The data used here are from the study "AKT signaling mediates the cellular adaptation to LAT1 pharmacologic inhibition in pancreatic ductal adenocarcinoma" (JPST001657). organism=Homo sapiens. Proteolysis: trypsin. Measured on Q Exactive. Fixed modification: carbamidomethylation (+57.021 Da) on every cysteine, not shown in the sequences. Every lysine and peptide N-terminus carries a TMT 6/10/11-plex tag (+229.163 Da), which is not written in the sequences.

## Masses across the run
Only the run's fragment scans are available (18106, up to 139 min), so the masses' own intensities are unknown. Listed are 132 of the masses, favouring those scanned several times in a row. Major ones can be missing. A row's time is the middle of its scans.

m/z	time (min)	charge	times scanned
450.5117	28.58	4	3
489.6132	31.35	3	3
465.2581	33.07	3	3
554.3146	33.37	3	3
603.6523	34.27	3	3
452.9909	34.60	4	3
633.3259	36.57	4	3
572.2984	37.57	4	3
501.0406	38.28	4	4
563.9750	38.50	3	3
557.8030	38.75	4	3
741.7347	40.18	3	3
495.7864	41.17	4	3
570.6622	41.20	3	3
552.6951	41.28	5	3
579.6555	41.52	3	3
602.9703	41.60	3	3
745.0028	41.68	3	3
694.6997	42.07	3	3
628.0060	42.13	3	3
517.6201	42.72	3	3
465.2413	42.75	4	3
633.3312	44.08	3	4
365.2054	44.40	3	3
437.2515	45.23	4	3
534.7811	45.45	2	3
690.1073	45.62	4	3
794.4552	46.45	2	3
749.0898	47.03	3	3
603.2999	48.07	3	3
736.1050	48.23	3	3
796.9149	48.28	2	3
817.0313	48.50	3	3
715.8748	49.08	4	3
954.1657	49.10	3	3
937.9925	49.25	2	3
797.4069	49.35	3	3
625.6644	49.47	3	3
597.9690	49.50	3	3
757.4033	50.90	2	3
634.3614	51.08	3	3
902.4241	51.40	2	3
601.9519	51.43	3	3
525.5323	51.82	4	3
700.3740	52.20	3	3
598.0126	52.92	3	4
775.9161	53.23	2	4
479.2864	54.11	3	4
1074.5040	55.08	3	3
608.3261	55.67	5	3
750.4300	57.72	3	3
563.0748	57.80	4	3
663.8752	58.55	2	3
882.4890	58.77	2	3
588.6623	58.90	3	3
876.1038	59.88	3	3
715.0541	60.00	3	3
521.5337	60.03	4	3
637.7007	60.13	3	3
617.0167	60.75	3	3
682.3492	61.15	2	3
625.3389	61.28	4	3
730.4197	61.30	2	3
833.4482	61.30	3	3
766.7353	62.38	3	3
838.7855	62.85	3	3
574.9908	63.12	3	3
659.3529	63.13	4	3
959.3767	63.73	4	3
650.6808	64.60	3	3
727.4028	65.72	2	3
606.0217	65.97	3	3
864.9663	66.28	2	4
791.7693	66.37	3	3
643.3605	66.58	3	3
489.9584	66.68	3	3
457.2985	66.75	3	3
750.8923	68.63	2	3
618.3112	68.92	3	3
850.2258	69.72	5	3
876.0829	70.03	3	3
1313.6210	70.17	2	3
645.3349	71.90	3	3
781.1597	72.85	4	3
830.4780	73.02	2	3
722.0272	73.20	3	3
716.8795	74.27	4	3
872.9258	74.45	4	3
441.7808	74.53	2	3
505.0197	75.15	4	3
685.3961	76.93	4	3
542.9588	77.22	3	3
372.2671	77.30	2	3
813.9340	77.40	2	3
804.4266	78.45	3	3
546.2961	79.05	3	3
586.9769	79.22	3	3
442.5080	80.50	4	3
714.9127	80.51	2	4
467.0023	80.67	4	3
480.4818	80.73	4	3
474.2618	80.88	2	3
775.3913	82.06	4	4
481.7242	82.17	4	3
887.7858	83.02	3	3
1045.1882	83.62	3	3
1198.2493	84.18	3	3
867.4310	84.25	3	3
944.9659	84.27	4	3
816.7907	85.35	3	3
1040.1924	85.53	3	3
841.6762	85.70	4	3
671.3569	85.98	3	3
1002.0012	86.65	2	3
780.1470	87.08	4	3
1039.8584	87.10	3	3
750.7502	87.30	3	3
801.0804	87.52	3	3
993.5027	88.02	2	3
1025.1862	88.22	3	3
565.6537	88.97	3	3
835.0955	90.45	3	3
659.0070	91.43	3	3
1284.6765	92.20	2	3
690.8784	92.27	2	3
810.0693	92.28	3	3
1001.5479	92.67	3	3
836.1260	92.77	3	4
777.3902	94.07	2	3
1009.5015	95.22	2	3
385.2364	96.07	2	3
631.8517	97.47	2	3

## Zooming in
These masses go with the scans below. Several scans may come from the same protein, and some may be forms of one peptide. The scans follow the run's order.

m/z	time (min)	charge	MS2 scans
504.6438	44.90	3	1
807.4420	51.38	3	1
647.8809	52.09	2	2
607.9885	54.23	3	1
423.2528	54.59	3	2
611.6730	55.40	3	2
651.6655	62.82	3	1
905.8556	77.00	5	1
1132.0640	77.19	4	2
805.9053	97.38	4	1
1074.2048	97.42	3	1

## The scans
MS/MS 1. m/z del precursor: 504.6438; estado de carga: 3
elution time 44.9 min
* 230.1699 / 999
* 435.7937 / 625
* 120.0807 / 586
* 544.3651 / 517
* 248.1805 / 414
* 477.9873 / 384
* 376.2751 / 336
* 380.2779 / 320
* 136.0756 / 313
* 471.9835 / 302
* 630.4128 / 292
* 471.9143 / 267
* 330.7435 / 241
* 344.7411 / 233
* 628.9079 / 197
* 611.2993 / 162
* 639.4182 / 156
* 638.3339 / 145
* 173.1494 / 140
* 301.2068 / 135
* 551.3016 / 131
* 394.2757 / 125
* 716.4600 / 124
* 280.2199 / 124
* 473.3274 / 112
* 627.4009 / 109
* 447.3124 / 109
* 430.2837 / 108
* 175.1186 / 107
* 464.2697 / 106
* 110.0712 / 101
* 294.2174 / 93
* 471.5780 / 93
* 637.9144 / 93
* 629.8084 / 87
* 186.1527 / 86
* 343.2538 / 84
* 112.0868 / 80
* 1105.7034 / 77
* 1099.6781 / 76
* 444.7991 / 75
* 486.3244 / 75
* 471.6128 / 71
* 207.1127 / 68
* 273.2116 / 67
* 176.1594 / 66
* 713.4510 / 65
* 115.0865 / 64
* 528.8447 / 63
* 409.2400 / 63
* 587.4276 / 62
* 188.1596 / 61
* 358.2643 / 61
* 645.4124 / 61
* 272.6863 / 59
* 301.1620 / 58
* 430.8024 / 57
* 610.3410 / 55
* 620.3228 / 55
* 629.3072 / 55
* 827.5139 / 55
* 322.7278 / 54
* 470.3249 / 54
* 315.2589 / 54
Possible identities: {"KTVT(ph)PAK": "99%"}
Protein: Nucleolin (NCL, P19338)
What each peak is: 230.1699: intact tag, 435.7937: b4-H3PO4²⁺, 544.3651: y3, 376.2751: y1, 471.9835: precursor-H3PO4³⁺, 344.7411: b2²⁺, 394.2757: b3²⁺, 627.4009: y4-H3PO4, 447.3124: y2, 430.2837: y2-NH3, 294.2174: b1²⁺, 587.4276: b1, 358.2643: y1-H2O, 272.6863: y3²⁺, 827.5139: y6-H3PO4

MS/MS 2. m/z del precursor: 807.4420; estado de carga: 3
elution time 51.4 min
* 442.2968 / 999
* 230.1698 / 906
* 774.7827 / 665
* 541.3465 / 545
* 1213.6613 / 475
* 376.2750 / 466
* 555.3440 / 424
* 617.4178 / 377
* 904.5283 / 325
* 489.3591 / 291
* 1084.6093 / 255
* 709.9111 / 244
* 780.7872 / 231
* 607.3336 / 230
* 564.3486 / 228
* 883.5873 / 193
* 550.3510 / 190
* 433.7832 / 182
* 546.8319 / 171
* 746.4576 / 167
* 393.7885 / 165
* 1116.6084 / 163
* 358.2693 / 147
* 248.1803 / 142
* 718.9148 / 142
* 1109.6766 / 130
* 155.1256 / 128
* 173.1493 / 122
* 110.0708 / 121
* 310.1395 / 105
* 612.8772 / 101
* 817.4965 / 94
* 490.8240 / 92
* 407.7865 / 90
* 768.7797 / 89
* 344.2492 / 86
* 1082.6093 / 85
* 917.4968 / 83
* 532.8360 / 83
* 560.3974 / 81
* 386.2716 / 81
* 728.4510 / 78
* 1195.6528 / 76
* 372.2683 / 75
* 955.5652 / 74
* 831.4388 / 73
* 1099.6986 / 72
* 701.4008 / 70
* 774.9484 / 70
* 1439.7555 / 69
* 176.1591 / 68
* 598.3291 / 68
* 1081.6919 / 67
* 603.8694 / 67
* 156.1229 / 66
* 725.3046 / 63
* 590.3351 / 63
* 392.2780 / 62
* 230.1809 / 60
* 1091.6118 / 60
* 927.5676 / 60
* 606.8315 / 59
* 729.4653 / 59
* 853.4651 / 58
Possible identities: {"RKAS(ph)PEPPDSAEGALK": "99%"}
Protein: Probable E3 ubiquitin-protein ligase IRF2BPL (IRF2BPL, Q9H1B7)
What each peak is: 442.2968: b4-H3PO4²⁺, 230.1698: intact tag, 774.7827: precursor-H3PO4³⁺, 1213.6613: y10, 376.2750: y1, 555.3440: b6-H3PO4²⁺, 617.4178: y4, 904.5283: y7, 489.3591: y2, 709.9111: b9-H3PO4²⁺, 607.3336: y10²⁺, 883.5873: b4-H3PO4, 746.4576: y5, 1116.6084: y9, 1109.6766: b6-H3PO4, 310.1395: internal-PPD, 817.4965: y6, 490.8240: b5-H3PO4²⁺, 407.7865: b3²⁺, 917.4968: b14-H3PO4²⁺, 560.3974: y3, 386.2716: b1, 728.4510: y5-H2O, 1195.6528: y10-H2O, 372.2683: b2²⁺, 1439.7555: y12, 598.3291: y10-H2O²⁺, 603.8694: b7-H3PO4²⁺, 853.4651: b12-H3PO4²⁺

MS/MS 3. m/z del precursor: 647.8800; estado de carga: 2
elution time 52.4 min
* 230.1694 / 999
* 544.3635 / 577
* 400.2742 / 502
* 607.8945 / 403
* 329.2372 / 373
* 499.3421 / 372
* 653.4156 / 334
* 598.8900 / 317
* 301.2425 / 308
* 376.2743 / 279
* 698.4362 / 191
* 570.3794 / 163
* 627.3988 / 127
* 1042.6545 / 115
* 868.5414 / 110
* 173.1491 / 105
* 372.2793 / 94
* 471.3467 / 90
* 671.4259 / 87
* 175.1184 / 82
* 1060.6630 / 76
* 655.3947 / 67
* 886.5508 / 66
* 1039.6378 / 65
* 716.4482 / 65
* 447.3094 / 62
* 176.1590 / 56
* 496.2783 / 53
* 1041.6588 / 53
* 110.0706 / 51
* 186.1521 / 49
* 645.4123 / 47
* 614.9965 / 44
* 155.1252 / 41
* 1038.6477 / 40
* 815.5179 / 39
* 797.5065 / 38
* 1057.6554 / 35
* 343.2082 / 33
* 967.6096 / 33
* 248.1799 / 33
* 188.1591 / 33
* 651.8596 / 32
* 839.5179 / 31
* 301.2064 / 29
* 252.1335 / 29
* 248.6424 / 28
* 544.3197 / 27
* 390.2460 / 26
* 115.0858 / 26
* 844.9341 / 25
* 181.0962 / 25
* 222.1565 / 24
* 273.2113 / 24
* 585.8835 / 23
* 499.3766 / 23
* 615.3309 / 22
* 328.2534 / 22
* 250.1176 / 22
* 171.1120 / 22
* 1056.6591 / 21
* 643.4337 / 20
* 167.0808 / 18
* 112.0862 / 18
Possible identities: {"VAVAT(ph)PAK": "99%"}
Protein: Nucleolin (NCL, P19338)
What each peak is: 230.1694: intact tag, 544.3635: y3, 400.2742: b2, 329.2372: b1, 499.3421: b3, 653.4156: b5-H3PO4, 598.8900: precursor-H3PO4²⁺, 301.2425: a1, 376.2743: y1, 698.4362: y5-H3PO4, 570.3794: b4, 627.3988: y4-H3PO4, 868.5414: y7-H3PO4, 372.2793: a2, 471.3467: a3, 447.3094: y2, 797.5065: y6-H3PO4, 171.1120: internal-AV

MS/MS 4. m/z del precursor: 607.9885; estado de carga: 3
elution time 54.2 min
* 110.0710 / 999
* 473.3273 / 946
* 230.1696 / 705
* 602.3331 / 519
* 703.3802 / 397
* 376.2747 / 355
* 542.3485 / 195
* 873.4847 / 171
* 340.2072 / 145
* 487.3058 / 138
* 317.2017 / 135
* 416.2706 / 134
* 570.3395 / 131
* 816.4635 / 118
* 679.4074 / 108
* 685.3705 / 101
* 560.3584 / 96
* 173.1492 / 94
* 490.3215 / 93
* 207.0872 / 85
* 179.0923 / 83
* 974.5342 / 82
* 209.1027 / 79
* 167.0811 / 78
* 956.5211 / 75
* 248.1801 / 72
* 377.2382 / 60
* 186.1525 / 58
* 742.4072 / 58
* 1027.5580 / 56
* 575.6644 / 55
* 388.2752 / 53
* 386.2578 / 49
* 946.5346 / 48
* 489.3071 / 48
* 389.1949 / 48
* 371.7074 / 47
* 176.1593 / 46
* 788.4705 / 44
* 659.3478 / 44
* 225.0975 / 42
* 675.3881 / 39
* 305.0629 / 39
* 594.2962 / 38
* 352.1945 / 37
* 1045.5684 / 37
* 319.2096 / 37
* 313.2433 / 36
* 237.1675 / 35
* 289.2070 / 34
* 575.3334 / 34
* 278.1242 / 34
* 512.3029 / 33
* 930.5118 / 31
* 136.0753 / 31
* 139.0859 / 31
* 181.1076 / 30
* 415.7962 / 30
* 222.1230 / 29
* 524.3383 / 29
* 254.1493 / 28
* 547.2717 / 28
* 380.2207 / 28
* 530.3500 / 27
Possible identities: {"SVADTLGTAHS(ph)PK": "99%"}
Protein: Probable E3 ubiquitin-protein ligase IRF2BPL (IRF2BPL, Q9H1B7)
What each peak is: 110.0710: immonium H, 473.3273: y2, 230.1696: intact tag, 602.3331: b4, 703.3802: b5, 376.2747: y1, 542.3485: y3-H3PO4, 873.4847: b7, 340.2072: y4-H3PO4²⁺, 487.3058: b3, 317.2017: b1, 416.2706: b2, 816.4635: b6, 679.4074: y4-H3PO4, 685.3705: b5-H2O, 974.5342: b8, 209.1027: internal-AH, 956.5211: b8-H2O, 1027.5580: b9-H2O, 575.6644: precursor-H3PO4³⁺ isotope, 388.2752: a2, 946.5346: a8, 389.1949: y4²⁺, 788.4705: a6, 675.3881: a5, 305.0629: internal-HS(ph), 1045.5684: b9, 237.1675: y2²⁺, 289.2070: a1, 575.3334: precursor-H3PO4³⁺, 181.1076: internal-AH-CO

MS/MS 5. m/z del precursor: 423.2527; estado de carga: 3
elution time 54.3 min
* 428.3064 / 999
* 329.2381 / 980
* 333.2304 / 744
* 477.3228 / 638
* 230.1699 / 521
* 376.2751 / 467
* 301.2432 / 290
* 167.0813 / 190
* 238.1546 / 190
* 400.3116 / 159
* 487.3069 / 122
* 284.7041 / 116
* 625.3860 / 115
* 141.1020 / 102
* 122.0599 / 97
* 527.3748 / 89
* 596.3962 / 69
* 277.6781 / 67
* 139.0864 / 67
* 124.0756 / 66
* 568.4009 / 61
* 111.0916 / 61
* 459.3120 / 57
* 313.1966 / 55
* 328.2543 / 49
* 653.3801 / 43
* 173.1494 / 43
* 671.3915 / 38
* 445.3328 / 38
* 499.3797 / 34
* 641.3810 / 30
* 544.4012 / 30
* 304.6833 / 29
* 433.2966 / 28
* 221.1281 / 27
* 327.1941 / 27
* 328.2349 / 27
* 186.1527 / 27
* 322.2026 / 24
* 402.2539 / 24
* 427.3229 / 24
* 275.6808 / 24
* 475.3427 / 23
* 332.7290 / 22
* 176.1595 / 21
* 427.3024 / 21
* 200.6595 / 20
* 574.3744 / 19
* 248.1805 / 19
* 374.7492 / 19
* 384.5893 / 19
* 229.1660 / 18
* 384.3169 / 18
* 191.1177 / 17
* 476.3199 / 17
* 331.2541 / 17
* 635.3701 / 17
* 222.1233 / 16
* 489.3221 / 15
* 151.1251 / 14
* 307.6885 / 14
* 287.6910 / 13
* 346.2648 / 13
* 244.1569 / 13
Possible identities: {"VVVS(ph)PTK": "99%"}
Protein: Nucleolin (NCL, P19338)
What each peak is: 428.3064: b2, 329.2381: b1, 477.3228: y2, 230.1699: intact tag, 376.2751: y1, 301.2432: a1, 400.3116: a2, 527.3748: b3, 596.3962: b4-H3PO4, 459.3120: y2-H2O, 499.3797: a3, 322.2026: y4-H3PO4²⁺, 574.3744: y3, 287.6910: y3²⁺

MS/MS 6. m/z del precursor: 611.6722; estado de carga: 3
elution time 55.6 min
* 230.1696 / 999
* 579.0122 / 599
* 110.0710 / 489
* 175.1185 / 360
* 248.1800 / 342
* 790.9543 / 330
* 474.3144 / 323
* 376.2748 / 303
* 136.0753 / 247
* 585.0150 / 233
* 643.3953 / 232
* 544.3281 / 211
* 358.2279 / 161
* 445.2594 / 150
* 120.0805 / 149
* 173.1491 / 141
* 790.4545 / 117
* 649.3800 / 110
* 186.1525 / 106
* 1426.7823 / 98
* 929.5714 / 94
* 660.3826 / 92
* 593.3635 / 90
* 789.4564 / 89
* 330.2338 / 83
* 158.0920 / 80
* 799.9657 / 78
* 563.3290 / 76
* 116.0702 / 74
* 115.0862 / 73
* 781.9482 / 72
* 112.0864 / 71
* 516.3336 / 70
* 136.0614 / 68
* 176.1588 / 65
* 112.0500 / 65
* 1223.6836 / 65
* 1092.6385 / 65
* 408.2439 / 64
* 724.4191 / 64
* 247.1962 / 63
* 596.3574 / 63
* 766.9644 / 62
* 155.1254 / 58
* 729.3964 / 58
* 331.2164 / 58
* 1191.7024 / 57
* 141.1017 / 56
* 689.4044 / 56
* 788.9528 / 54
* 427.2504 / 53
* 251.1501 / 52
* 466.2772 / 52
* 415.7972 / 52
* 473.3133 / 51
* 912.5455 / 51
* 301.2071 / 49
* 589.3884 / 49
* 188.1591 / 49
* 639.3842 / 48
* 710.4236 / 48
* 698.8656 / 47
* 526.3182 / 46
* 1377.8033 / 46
Possible identities: {"QSVVYGGKS(ph)TIR": "55%", "QSVVYGGKST(ph)IR": "45%"}
Protein: U4/U6 small nuclear ribonucleoprotein Prp31 (PRPF31, Q8WWY3)
What each peak is under the best match: 230.1696: intact tag, 579.0122: precursor-H3PO4³⁺, 175.1185: y1, 136.0753: immonium Y, 643.3953: b4, 544.3281: b3, 358.2279: b1, 445.2594: b2, 929.5714: y7-H3PO4, 330.2338: a1, 158.0920: y1-NH3, 112.0864: immonium R-NH3, 516.3336: a3, 1092.6385: y8-H3PO4, 724.4191: b10-H3PO4²⁺, 596.3574: y9-H3PO4²⁺, 1191.7024: y9-H3PO4, 689.4044: y11-H3PO4²⁺, 427.2504: b2-H2O, 639.3842: b8²⁺, 526.3182: b3-H2O, 1377.8033: y11-H3PO4

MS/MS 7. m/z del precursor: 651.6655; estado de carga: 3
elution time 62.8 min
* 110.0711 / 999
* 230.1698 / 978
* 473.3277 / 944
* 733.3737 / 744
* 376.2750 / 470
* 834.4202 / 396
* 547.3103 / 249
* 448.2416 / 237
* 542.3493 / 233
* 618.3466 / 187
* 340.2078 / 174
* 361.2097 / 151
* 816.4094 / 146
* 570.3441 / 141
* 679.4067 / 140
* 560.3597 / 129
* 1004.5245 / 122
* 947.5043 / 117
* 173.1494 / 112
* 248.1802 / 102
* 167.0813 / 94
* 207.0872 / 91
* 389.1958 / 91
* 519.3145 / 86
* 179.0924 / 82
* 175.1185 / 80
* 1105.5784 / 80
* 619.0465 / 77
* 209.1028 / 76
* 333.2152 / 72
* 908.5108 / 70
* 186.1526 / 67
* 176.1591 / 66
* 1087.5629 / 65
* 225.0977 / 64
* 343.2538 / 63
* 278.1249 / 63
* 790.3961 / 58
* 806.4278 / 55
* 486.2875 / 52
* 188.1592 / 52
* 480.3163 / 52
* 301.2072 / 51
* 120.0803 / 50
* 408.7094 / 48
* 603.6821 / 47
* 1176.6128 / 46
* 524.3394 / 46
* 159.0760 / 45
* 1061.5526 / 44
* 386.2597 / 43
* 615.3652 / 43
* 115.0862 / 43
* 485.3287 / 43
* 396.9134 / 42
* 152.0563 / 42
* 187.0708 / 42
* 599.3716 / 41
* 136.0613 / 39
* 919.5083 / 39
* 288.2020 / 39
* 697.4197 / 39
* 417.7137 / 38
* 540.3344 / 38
Compared with scan 4, this peptide measures about 131.03 Da heavier. Shared peaks include that scan's y1, y2 and y4²⁺. Moved by the same mass: scan 4's b1 to 448.2416 (b2 here), b2 to 547.3103 (b3 here), b3 to 618.3466 (b4 here), b4 to 733.3737 (b5 here), b5 to 834.4202 (b6 here).
Possible identities: {"MSVADTLGTAHS(ph)PK": "99%"}
Protein: Probable E3 ubiquitin-protein ligase IRF2BPL (IRF2BPL, Q9H1B7)
What each peak is: 110.0711: immonium H, 230.1698: intact tag, 473.3277: y2, 733.3737: b5, 376.2750: y1, 834.4202: b6, 547.3103: b3, 448.2416: b2, 542.3493: y3-H3PO4, 618.3466: b4, 340.2078: y4-H3PO4²⁺, 361.2097: b1, 816.4094: b6-H2O, 679.4067: y4-H3PO4, 1004.5245: b8, 947.5043: b7, 389.1958: y4²⁺, 519.3145: a3, 1105.5784: b9, 209.1028: internal-AH, 333.2152: a1, 908.5108: y7-H3PO4, 1087.5629: b9-H2O, 806.4278: a6, 1176.6128: b10, 159.0760: internal-GT, 187.0708: internal-AD, 919.5083: a7

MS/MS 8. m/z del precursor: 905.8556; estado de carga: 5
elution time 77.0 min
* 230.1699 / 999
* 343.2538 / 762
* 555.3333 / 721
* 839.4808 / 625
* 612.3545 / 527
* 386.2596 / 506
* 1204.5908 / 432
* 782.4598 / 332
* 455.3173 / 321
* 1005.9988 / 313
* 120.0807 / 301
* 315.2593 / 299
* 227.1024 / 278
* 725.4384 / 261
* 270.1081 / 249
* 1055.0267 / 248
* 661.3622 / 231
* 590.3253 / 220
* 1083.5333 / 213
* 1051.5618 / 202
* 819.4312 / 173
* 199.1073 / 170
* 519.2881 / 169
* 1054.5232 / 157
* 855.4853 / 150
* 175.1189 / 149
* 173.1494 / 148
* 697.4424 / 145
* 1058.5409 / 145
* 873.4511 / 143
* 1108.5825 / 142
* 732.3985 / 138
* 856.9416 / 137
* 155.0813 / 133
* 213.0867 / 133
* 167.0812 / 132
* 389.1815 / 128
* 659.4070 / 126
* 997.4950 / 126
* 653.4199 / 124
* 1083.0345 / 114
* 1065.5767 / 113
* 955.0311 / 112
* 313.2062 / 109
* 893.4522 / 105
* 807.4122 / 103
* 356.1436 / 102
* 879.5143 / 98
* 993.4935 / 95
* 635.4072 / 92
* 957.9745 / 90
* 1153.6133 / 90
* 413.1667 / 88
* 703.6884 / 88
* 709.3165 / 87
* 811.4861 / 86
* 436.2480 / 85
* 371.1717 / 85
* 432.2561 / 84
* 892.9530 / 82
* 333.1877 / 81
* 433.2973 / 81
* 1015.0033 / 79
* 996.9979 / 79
Possible identities: {"LPN(deam)GLGGPNGFPKPT(ph)PEEGPPELNRQSPNSSSAAASVASR via the M+1 peak": "90%"}
Protein: Probable E3 ubiquitin-protein ligase IRF2BPL (IRF2BPL, Q9H1B7)
What each peak is: 230.1699: intact tag, 343.2538: b1, 555.3333: b3, 839.4808: b7, 612.3545: b4, 1204.5908: y13, 782.4598: b6, 455.3173: internal-PK, 1005.9988: y20-H2O²⁺, 120.0807: immonium F, 315.2593: a1, 227.1024: internal-PE, 725.4384: b5, 270.1081: internal-PN(deam)G, 1055.0267: y21-NH3²⁺, 661.3622: y7, 590.3253: y6, 1083.5333: y22-NH3²⁺, 819.4312: y9, 199.1073: internal-PE-CO, 519.2881: y5, 1054.5232: y21-H2O²⁺, 175.1189: y1, 697.4424: a5, 732.3985: y8, 155.0813: internal-GP, 213.0867: internal-PN(deam), 659.4070: internal-GFPK, 1083.0345: y22-H2O²⁺, 893.4522: y18-NH3²⁺, 356.1436: internal-PEE, 993.4935: y11, 957.9745: y19-NH3²⁺, 413.1667: internal-PEEG, 811.4861: a7, 432.2561: y4, 892.9530: y18-H2O²⁺, 333.1877: y3, 1015.0033: y20²⁺

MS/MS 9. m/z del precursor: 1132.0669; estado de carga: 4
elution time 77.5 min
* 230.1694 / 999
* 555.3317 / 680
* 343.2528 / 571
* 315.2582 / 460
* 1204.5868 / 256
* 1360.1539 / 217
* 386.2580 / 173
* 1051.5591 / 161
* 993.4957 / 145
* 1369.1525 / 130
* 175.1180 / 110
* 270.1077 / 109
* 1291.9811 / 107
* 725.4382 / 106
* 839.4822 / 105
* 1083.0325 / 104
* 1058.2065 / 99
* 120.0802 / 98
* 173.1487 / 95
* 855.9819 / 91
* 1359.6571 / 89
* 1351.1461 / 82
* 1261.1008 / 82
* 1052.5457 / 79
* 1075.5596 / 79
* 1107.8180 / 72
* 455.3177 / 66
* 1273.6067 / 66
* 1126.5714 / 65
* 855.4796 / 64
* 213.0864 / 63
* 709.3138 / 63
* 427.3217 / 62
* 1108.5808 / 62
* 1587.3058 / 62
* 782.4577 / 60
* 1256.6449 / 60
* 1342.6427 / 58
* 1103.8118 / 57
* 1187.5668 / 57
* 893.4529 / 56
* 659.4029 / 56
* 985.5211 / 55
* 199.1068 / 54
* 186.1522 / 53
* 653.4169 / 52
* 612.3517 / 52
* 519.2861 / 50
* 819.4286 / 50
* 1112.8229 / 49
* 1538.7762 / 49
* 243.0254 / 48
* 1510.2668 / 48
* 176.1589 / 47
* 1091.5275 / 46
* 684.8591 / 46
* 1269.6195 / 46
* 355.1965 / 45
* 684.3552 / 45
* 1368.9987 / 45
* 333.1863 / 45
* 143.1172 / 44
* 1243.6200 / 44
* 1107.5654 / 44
Possible identities: {"LPN(deam)GLGGPNGFPKPT(ph)PEEGPPELNRQSPNSSSAAASVASR via the M+1 peak": "90%"}
Protein: Probable E3 ubiquitin-protein ligase IRF2BPL (IRF2BPL, Q9H1B7)
What each peak is: 230.1694: intact tag, 555.3317: b3, 343.2528: b1, 315.2582: a1, 1204.5868: y13, 1360.1539: y27-H3PO4²⁺ isotope, 993.4957: y11, 175.1180: y1, 270.1077: internal-PN(deam)G, 725.4382: b5, 839.4822: b7, 1083.0325: y22-H2O²⁺, 120.0802: immonium F, 1359.6571: y27-H3PO4²⁺, 1261.1008: y25-NH3²⁺, 455.3177: internal-PK, 1273.6067: y14-H2O, 213.0864: internal-PN(deam), 427.3217: internal-PK-CO, 782.4577: b6, 1187.5668: y13-NH3, 659.4029: internal-GFPK, 612.3517: b4, 519.2861: y5, 819.4286: y9, 1269.6195: y25²⁺, 333.1863: y3, 1107.5654: b27³⁺

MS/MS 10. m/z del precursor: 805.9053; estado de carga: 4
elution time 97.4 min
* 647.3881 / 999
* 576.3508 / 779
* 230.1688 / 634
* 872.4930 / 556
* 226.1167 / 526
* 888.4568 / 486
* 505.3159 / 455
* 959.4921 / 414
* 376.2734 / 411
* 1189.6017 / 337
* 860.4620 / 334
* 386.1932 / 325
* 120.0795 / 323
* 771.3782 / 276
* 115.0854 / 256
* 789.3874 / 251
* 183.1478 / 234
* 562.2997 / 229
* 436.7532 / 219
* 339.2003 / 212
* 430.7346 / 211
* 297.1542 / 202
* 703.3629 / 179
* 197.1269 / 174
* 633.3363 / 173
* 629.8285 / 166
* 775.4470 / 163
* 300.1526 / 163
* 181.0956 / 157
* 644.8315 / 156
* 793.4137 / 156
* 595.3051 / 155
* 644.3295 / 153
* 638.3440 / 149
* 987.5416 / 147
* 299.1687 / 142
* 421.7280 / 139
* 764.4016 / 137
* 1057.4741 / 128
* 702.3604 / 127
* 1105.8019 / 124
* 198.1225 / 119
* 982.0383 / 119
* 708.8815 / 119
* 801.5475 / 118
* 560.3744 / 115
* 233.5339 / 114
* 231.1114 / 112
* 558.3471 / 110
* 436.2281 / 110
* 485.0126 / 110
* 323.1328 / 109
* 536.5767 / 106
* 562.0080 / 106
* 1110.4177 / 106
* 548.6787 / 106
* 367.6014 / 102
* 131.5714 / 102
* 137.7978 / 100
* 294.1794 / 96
Possible identities: {"SSGTAS(ph)SVAFT(ph)PLQGLEIVNPQAAEK": "60%", "SSGTASS(ph)VAFT(ph)PLQGLEIVNPQAAEK": "25%"}
Protein: U4/U6 small nuclear ribonucleoprotein Prp31 (PRPF31, Q8WWY3)
What each peak is under the best match: 647.3881: y4, 576.3508: y3, 230.1688: intact tag, 872.4930: y6, 226.1167: internal-PQ, 888.4568: b8-H3PO4, 505.3159: y2, 959.4921: b9-H3PO4, 376.2734: y1, 120.0795: immonium F, 789.3874: b7-H3PO4, 562.2997: b4, 436.7532: y6²⁺, 339.2003: internal-PLQ, 297.1542: internal-PQA, 633.3363: b5, 775.4470: y5, 300.1526: internal-GLE, 638.3440: internal-PLQGLE, 299.1687: internal-LQG, 1057.4741: b9, 702.3604: b6-H3PO4, 198.1225: internal-PQ-CO, 558.3471: y3-H2O

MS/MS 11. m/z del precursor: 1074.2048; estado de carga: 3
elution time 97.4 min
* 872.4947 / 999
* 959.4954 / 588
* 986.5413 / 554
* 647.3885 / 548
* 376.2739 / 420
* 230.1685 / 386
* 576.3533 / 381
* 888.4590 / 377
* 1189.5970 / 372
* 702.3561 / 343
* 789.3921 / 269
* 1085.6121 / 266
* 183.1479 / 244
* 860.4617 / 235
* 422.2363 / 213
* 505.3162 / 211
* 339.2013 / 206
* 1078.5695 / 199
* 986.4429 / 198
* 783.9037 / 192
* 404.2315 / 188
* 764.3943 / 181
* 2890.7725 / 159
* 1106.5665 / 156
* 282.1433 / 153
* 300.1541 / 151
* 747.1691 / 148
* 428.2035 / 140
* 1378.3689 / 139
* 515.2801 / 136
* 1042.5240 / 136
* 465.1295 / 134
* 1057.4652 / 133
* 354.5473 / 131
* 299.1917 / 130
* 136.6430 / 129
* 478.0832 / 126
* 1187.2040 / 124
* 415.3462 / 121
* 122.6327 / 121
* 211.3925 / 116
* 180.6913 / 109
Possible identities: {"SSGTAS(ph)SVAFT(ph)PLQGLEIVNPQAAEK": "60%", "SSGT(ph)ASSVAFT(ph)PLQGLEIVNPQAAEK": "20%", "SSGTASS(ph)VAFT(ph)PLQGLEIVNPQAAEK": "10%", "S(ph)SGTASSVAFT(ph)PLQGLEIVNPQAAEK": "5%"}
Protein: U4/U6 small nuclear ribonucleoprotein Prp31 (PRPF31, Q8WWY3)
What each peak is under the best match: 872.4947: y6, 959.4954: b9-H3PO4, 986.5413: y7, 647.3885: y4, 376.2739: y1, 230.1685: intact tag, 576.3533: y3, 888.4590: b8-H3PO4, 702.3561: b6-H3PO4, 789.3921: b7-H3PO4, 1085.6121: y8, 505.3162: y2, 339.2013: internal-PLQ, 986.4429: b8, 404.2315: b2, 1106.5665: b10-H3PO4, 282.1433: internal-GLE-H2O, 300.1541: internal-GLE, 1057.4652: b9

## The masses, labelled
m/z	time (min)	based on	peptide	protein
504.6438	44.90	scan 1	KTVT(ph)PAK	NCL
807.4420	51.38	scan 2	RKAS(ph)PEPPDSAEGALK	IRF2BPL
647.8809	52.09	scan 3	VAVAT(ph)PAK	NCL
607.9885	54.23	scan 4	SVADTLGTAHS(ph)PK	IRF2BPL
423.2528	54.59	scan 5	VVVS(ph)PTK	NCL
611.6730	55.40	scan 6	QSVVYGGKS(ph)TIR (site uncertain)	PRPF31
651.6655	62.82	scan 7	MSVADTLGTAHS(ph)PK	IRF2BPL
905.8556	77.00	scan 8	LPN(deam)GLGGPNGFPKPT(ph)PEEGPPELNRQSPNSSSAAASVASR via the M+1 peak	IRF2BPL
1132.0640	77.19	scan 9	LPN(deam)GLGGPNGFPKPT(ph)PEEGPPELNRQSPNSSSAAASVASR via the M+1 peak	IRF2BPL
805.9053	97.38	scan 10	SSGTAS(ph)SVAFT(ph)PLQGLEIVNPQAAEK (site uncertain)	PRPF31
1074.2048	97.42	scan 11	SSGTAS(ph)SVAFT(ph)PLQGLEIVNPQAAEK (site uncertain)	PRPF31

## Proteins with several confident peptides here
- Scans 1, 3 and 5: 3 peptides of Nucleolin (NCL, P19338). These scans cover residues 64-70, 72-79 and 96-102 of its 710 residues.
- Scans 2, 4, 7, 8 and 9: 4 peptides of Probable E3 ubiquitin-protein ligase IRF2BPL (IRF2BPL, Q9H1B7). These scans cover residues 189-228, 544-559 and 628-641 of its 796 residues.
- Scans 6, 10 and 11: 2 peptides of U4/U6 small nuclear ribonucleoprotein Prp31 (PRPF31, Q8WWY3). These scans cover residues 431-442 and 445-470 of its 499 residues.